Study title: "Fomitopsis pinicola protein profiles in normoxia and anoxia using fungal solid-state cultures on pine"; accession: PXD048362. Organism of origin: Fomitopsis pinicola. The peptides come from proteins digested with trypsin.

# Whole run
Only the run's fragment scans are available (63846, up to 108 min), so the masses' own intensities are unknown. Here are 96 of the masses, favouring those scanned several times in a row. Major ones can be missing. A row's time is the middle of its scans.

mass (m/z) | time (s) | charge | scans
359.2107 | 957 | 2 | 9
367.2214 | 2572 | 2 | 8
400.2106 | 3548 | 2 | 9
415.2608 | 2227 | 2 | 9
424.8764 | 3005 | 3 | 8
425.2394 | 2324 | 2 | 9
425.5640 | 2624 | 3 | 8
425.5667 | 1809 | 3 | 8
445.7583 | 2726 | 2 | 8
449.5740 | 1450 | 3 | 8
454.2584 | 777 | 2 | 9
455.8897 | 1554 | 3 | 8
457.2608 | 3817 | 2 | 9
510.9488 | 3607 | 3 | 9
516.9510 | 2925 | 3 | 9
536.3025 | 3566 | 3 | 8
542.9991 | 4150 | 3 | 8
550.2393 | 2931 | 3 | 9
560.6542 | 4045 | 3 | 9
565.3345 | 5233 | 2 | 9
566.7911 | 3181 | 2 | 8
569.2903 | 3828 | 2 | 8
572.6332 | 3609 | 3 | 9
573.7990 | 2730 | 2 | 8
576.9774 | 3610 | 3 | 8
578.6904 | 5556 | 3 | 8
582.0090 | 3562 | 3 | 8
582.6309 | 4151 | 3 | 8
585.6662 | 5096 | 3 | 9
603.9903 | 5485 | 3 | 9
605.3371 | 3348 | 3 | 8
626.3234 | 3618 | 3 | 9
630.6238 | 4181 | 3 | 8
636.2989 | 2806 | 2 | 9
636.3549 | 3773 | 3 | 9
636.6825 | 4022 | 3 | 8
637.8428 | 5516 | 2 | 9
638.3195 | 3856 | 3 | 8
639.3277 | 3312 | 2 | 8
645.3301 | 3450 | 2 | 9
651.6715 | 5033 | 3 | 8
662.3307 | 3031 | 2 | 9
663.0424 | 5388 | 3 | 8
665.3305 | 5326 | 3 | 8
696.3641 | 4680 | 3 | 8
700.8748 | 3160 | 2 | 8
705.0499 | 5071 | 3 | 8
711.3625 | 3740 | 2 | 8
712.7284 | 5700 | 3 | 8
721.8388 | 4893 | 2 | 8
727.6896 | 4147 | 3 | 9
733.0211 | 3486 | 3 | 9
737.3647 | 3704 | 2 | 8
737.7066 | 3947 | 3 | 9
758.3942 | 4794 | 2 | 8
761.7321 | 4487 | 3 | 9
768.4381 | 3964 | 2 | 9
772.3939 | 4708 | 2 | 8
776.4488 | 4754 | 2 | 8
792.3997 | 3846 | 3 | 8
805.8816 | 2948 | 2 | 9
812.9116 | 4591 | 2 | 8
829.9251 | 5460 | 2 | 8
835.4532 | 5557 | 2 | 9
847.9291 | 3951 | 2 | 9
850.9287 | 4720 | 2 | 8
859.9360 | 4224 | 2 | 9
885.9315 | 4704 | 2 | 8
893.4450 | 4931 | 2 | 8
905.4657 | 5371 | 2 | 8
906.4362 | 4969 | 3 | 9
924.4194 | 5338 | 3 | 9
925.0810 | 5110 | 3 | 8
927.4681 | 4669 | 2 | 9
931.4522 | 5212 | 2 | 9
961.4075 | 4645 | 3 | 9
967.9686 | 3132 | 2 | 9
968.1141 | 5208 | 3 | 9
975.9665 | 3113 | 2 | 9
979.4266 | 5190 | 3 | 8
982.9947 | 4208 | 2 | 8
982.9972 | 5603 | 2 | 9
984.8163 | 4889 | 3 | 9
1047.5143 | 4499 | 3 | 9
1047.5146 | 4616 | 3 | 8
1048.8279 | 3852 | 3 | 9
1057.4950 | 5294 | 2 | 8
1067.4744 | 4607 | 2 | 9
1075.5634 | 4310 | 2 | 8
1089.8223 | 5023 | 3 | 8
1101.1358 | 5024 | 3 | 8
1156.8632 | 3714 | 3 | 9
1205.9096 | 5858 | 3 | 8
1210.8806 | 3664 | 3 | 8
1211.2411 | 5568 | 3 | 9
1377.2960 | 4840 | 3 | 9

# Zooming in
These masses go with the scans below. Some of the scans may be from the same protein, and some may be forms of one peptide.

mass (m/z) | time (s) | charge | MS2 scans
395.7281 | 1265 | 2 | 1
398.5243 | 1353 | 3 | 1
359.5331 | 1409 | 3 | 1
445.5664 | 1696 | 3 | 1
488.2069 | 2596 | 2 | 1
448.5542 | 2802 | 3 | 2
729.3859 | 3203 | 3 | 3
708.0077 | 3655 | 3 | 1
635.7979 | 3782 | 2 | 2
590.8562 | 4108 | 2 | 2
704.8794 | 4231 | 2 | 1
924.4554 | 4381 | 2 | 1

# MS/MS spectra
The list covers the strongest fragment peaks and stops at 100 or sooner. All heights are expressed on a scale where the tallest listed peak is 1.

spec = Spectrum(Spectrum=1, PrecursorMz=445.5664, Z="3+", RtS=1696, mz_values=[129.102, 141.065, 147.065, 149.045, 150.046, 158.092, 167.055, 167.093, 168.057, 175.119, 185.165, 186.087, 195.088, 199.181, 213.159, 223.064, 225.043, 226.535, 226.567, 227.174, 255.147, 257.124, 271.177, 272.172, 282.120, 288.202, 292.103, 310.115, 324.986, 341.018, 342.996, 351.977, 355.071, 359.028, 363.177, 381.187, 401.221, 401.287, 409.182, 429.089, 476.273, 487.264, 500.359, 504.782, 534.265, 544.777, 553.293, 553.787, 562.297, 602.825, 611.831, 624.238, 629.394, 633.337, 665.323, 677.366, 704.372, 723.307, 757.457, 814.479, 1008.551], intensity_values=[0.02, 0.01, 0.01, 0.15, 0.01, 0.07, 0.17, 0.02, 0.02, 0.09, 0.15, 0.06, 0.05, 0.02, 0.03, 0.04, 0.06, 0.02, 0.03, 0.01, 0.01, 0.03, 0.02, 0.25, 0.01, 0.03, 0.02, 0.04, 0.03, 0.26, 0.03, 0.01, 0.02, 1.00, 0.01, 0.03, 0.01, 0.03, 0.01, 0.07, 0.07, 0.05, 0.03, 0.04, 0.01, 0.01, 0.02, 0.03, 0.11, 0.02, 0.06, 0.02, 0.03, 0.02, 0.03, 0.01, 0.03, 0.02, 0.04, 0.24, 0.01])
Ion assignments:
m/z 175.119: y(1) +R
m/z 288.202: y(2) +I
m/z 401.287: y(3) +I
m/z 476.273: y(8)++
m/z 1008.551: y(9) +G
m/z 504.782: y(9)++
m/z 158.092: y(1)-NH3
m/z 271.177: y(2)-NH3
Peptide matches: {"YYGNVAEHIIR": "90%"}
Probable co-eluting peptide: NAAVFDPR, 2+, precursor 445.23. Ions: b(2) 186.087, b(3) 257.124, y(2) 272.172, y(4) 534.265, y(5) 633.337, y(6) 704.372

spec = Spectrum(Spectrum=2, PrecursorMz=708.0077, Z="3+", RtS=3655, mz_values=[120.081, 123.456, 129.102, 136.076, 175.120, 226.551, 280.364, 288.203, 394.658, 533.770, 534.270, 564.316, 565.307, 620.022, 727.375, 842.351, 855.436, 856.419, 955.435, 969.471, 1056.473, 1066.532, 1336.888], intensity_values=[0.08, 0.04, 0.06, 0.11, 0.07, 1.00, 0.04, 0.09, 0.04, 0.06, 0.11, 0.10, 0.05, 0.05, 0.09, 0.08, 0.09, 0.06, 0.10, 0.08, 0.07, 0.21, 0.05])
Ion assignments:
m/z 175.120: y(1) +R
m/z 288.203: y(2) +L
m/z 564.316: y(4) +FE
m/z 727.375: y(5) +Y
m/z 855.436: y(6) +Q
m/z 969.471: y(7) +N
m/z 1066.532: y(8) +P
m/z 533.770: y(8)++
m/z 842.351: b(8)
m/z 955.435: b(9) +L
m/z 1056.473: b(10) +T
m/z 120.081: F immonium
m/z 136.076: Y immonium
Peptide matches: {"AEGPKDEDLTPNQYFELR": "99%"}

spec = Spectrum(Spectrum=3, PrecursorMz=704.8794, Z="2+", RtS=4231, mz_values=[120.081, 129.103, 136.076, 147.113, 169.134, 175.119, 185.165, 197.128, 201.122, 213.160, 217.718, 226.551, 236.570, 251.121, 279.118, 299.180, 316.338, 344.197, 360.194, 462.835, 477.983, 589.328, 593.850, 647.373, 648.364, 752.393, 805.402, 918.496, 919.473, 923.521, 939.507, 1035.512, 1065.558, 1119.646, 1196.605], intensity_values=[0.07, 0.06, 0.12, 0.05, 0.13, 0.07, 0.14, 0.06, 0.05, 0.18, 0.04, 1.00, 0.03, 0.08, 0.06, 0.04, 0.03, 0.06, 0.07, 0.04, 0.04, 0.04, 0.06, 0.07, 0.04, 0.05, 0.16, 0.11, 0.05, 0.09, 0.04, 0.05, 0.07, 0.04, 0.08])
Ion assignments:
m/z 147.113: y(1) +K
m/z 589.328: y(5)
m/z 805.402: y(7) +TD
m/z 918.496: y(8) +L
m/z 1065.558: y(9) +F
m/z 1196.605: y(10) +M
m/z 213.160: b(2) +LV
m/z 344.197: b(3) +M
m/z 1035.512: b(9)
m/z 129.103: y(1)-H2O
m/z 185.165: a(2)
m/z 120.081: F immonium
Peptide matches: {"LVMFLTDSQNIK": "99%"}

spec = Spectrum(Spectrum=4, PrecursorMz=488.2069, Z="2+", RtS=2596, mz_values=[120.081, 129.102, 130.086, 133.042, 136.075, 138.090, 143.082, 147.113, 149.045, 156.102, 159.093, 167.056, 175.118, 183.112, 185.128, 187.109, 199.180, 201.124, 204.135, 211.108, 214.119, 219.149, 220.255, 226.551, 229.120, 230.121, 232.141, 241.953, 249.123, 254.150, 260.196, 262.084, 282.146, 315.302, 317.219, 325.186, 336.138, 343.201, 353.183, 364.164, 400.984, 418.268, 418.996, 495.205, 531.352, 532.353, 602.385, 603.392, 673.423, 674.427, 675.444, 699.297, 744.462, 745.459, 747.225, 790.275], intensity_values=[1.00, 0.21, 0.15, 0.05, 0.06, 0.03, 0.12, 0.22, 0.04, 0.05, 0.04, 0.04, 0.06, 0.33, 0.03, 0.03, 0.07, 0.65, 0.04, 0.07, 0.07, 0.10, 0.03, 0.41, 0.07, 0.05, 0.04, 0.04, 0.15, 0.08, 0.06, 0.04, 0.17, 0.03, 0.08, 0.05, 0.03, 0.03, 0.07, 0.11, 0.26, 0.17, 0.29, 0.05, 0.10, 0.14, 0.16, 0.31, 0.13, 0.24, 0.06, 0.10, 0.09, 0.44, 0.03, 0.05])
Ion assignments:
m/z 147.113: y(1) +K
m/z 204.135: y(2) +G
m/z 364.164: y(3) +C(cam)
m/z 495.205: y(4) +M
m/z 699.297: y(6) +GF
m/z 129.102: y(1)-H2O
m/z 130.086: y(1)-NH3
m/z 187.109: y(2)-NH3
m/z 249.123: a(2)
m/z 336.138: int(GFM)
m/z 120.081: F immonium
m/z 133.042: C(cam) immonium
Peptide matches: {"FEGFMC(cam)GK": "99%"}
Probable co-eluting peptide: EVAAALTGLK, 2+, precursor 486.79. Ions: b(2) 229.120, y(2) 260.196, y(3) 317.219, y(4) 418.268, y(5) 531.352, y(6) 602.385, y(7) 673.423, y(8) 744.462

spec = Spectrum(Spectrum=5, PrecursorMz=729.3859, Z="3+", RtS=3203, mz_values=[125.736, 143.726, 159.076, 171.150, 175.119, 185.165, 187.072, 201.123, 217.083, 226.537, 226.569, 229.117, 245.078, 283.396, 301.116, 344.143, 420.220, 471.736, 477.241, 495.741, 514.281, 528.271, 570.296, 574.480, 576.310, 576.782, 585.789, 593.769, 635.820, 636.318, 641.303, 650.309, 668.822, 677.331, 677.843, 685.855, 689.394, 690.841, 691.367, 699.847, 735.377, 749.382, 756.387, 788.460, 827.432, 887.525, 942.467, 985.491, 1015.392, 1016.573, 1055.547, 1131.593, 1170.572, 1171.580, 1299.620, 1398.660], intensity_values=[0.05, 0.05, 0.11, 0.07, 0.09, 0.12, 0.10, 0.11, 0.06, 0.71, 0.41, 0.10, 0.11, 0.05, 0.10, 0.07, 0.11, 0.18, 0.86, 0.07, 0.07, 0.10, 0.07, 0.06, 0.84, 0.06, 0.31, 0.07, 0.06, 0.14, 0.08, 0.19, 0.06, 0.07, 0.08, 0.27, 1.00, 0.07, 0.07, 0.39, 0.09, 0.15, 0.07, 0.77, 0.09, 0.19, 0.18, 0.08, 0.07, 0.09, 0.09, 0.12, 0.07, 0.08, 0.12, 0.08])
Ion assignments:
m/z 175.119: y(1) +R
m/z 1131.593: y(10)
m/z 245.078: b(2) +ED
m/z 942.467: b(8)
m/z 471.736: b(8)++
m/z 1055.547: b(9) +I
m/z 528.271: b(9)++
m/z 749.382: b(13)++
m/z 217.083: a(2)
Peptide matches: {"EDEDLRLAIELSLAEARSR": "90%"}

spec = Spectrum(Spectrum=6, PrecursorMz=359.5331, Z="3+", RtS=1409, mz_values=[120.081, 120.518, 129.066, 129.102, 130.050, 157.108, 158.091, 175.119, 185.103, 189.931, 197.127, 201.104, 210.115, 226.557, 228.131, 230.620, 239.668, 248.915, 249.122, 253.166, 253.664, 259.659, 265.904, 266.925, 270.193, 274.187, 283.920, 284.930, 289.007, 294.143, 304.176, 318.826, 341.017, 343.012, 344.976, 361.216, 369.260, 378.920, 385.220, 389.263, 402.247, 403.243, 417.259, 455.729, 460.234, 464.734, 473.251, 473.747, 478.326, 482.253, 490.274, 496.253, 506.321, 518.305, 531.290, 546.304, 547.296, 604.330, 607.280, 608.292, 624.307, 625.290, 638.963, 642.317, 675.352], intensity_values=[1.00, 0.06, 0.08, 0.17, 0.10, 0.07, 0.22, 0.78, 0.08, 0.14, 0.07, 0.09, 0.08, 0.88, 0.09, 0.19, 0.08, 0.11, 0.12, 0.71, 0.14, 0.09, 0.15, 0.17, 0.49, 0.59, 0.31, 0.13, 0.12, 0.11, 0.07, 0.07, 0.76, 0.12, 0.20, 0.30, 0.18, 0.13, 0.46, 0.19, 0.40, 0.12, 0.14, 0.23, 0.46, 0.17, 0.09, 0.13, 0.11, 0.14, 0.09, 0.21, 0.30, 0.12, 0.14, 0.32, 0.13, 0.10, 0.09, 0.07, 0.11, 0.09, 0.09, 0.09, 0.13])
Ion assignments:
m/z 175.119: y(1) +R
m/z 274.187: y(2) +V
m/z 402.247: y(3) +Q
m/z 531.290: y(4) +E
m/z 482.253: y(7)++ +RFE
m/z 270.193: b(2) +LR
m/z 417.259: b(3) +F
m/z 546.304: b(4) +E
m/z 675.352: b(5) +E
m/z 157.108: y(1)-H2O
m/z 158.091: y(1)-NH3
m/z 385.220: y(3)-NH3
m/z 642.317: y(5)-H2O
m/z 473.251: y(7)-H2O++
m/z 473.747: y(7)-NH3++
m/z 253.166: b(2)-NH3
m/z 389.263: a(3)
m/z 304.176: int(RF)
m/z 120.081: F immonium
Peptide matches: {"LRFEEQVR": "99%"}

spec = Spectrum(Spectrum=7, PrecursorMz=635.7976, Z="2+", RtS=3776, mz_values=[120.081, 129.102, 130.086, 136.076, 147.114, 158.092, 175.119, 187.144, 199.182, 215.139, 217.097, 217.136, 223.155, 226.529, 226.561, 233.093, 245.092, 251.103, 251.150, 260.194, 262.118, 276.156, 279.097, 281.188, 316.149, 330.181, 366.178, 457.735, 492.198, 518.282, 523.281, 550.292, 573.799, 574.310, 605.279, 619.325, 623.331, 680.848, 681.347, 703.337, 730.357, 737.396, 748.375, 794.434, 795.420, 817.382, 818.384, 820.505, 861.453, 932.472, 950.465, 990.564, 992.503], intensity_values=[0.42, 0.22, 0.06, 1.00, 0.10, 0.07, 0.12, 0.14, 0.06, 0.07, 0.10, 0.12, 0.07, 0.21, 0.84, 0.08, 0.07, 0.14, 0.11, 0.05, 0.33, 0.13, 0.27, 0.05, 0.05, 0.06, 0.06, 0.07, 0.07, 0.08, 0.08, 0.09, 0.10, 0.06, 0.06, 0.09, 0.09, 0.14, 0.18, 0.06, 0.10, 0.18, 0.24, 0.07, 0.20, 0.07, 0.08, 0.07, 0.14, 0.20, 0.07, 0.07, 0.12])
Ion assignments:
m/z 147.114: y(1) +K
m/z 276.156: y(2) +E
m/z 518.282: y(4) +LE
m/z 619.325: y(5) +T
m/z 748.375: y(6) +E
m/z 861.453: y(7) +I
m/z 992.503: y(8) +M
m/z 279.097: b(2) +YD
m/z 129.102: y(1)-H2O
m/z 130.086: y(1)-NH3
m/z 730.357: y(6)-H2O
m/z 366.178: y(6)-NH3++
m/z 251.103: a(2)
m/z 136.076: Y immonium
Peptide matches: {"YDMIETLEEK": "99%"}

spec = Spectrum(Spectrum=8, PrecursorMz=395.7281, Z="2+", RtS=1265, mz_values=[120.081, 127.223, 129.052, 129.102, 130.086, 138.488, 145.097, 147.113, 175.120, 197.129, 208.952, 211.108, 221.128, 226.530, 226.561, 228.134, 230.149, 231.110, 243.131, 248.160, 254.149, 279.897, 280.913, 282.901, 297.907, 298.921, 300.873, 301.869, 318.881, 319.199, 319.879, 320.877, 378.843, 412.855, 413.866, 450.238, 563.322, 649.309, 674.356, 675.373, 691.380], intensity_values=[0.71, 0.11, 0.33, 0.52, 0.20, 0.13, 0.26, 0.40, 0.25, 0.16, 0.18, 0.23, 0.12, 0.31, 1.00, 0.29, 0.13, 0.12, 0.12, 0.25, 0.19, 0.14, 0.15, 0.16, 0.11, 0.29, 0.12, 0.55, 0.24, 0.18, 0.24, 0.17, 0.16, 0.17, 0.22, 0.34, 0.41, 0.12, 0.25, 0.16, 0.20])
Ion assignments:
m/z 147.113: y(1) +K
m/z 248.160: y(2) +T
m/z 319.199: y(3) +A
m/z 450.238: y(4) +M
m/z 563.322: y(5) +I
m/z 691.380: y(6) +Q
m/z 228.134: b(2) +VQ
m/z 129.102: y(1)-H2O
m/z 130.086: y(1)-NH3
m/z 230.149: y(2)-H2O
m/z 674.356: y(6)-NH3
m/z 211.108: b(2)-NH3
Peptide matches: {"VQIMATK": "99%"}

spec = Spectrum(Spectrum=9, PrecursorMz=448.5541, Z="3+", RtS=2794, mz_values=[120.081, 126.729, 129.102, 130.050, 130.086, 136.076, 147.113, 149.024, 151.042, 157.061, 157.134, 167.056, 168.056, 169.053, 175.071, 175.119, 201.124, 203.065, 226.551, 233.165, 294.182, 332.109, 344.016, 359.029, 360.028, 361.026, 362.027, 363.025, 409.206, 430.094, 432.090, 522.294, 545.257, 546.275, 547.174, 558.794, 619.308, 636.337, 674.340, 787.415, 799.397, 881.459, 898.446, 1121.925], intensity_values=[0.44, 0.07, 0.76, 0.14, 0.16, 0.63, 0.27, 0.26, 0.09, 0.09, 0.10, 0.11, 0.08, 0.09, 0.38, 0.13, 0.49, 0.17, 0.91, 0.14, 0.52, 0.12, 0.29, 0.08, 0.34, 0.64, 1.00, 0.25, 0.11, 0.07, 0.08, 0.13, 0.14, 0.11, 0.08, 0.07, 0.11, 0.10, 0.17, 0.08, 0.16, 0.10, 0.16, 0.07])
Ion assignments:
m/z 147.113: y(1) +K
m/z 294.182: y(2) +F
m/z 409.206: y(3) +D
m/z 522.294: y(4) +L
m/z 636.337: y(5) +N
m/z 799.397: y(6) +Y
m/z 203.065: b(2) +DS
m/z 545.257: b(5) +DKV
m/z 129.102: y(1)-H2O
m/z 130.086: y(1)-NH3
m/z 619.308: y(5)-NH3
m/z 175.071: a(2)
m/z 120.081: F immonium
m/z 136.076: Y immonium
Peptide matches: {"DSDKVYNLDFK": "99%"}

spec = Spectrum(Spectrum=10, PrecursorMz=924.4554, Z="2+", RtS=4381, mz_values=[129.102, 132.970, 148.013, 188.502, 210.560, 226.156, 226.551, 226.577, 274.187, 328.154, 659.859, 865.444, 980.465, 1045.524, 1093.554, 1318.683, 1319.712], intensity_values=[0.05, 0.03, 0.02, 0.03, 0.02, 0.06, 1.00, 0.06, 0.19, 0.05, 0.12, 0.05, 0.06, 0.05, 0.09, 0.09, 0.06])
Ion assignments:
m/z 274.187: y(2) +VR
m/z 865.444: y(7)
m/z 980.465: y(8) +D
m/z 1093.554: y(9) +I
m/z 1318.683: y(11) +PK
m/z 659.859: y(11)++
m/z 328.154: b(3) +(ac)-ADV
Peptide matches: {"(ac)-ADVSDPKIDEAYLDVR": "90%"}

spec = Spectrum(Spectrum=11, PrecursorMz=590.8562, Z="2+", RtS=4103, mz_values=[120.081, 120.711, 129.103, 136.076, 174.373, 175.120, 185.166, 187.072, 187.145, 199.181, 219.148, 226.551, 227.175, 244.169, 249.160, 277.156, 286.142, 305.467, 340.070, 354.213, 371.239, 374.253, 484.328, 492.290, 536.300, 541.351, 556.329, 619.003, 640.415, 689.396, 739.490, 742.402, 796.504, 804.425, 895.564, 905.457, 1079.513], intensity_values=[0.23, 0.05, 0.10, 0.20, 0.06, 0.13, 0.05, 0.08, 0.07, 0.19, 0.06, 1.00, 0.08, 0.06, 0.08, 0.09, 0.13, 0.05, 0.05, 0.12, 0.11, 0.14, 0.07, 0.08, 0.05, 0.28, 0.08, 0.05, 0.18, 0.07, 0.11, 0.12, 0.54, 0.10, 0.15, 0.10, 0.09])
Ion assignments:
m/z 175.120: y(1) +R
m/z 371.239: y(3) +PV
m/z 484.328: y(4) +I
m/z 541.351: y(5) +G
m/z 640.415: y(6) +V
m/z 739.490: y(7) +V
m/z 796.504: y(8) +G
m/z 895.564: y(9) +V
m/z 286.142: b(3) +GDI
m/z 354.213: y(3)-NH3
Peptide matches: {"GDIVGVVGIPVR": "99%"}

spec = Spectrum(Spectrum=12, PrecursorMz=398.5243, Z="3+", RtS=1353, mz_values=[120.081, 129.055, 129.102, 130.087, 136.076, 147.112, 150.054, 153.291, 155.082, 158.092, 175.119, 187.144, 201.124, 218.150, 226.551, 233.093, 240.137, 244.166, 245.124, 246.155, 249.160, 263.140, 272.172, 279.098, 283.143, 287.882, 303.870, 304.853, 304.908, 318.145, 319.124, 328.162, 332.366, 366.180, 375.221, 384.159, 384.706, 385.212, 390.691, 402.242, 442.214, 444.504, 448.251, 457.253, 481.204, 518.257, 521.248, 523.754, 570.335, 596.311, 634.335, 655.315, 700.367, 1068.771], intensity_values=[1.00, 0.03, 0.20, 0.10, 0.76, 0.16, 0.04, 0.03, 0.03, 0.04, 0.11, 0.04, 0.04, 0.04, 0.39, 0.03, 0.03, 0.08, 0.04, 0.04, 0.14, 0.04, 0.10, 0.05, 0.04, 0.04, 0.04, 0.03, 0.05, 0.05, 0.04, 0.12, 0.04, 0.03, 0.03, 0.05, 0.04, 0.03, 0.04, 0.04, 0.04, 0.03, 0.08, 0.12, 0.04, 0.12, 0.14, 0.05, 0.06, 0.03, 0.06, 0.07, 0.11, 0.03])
Ion assignments:
m/z 147.112: y(1) +K
m/z 518.257: y(5)
m/z 655.315: y(6) +H
m/z 328.162: y(6)++
m/z 384.706: y(7)++ +L
m/z 442.214: y(8)++ +D
m/z 523.754: y(9)++ +Y
m/z 129.102: y(1)-H2O
m/z 130.087: y(1)-NH3
m/z 521.248: b(4)-H2O
m/z 283.143: a(2)
m/z 279.098: int(YD)
m/z 366.180: int(DLH)
m/z 120.081: F immonium
m/z 136.076: Y immonium
Peptide matches: {"FYDLHGEGQK": "99%"}

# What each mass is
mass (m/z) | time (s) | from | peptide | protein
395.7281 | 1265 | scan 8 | VQIMATK | Lysine--tRNA ligase (S8DX32)
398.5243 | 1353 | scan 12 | FYDLHGEGQK | Lysine--tRNA ligase (S8DX32)
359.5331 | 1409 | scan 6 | LRFEEQVR | Lysine--tRNA ligase (S8DX32)
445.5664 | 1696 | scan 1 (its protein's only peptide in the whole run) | YYGNVAEHIIR | Uncharacterized protein (S8FER9) (rests on one peptide)
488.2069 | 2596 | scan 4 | FEGFMC(cam)GK | Lysine--tRNA ligase (S8DX32)
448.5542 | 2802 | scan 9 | DSDKVYNLDFK | Lysine--tRNA ligase (S8DX32)
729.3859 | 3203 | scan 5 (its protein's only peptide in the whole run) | EDEDLRLAIELSLAEARSR | F-box domain-containing protein (A0A165P880) (rests on one peptide)
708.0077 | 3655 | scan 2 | AEGPKDEDLTPNQYFELR | Lysine--tRNA ligase (S8DX32)
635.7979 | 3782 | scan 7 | YDMIETLEEK | Lysine--tRNA ligase (S8DX32)
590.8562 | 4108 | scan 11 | GDIVGVVGIPVR | Lysine--tRNA ligase (S8DX32)
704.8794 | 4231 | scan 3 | LVMFLTDSQNIK | Lysine--tRNA ligase (S8DX32)
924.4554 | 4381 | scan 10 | (ac)-ADVSDPKIDEAYLDVR | ADF-H domain-containing protein (S8FVP2)

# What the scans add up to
- Scans 2, 3, 4, 6, 7, 8, 9, 11 and 12: 9 peptides of Lysine--tRNA ligase (FOMPIDRAFT_1025114, S8DX32, Fomitopsis schrenkii). These scans cover residues 51-68, 135-151, 170-181, 371-381, 387-396, 479-486, 503-510 and 547-558 of its 582 residues.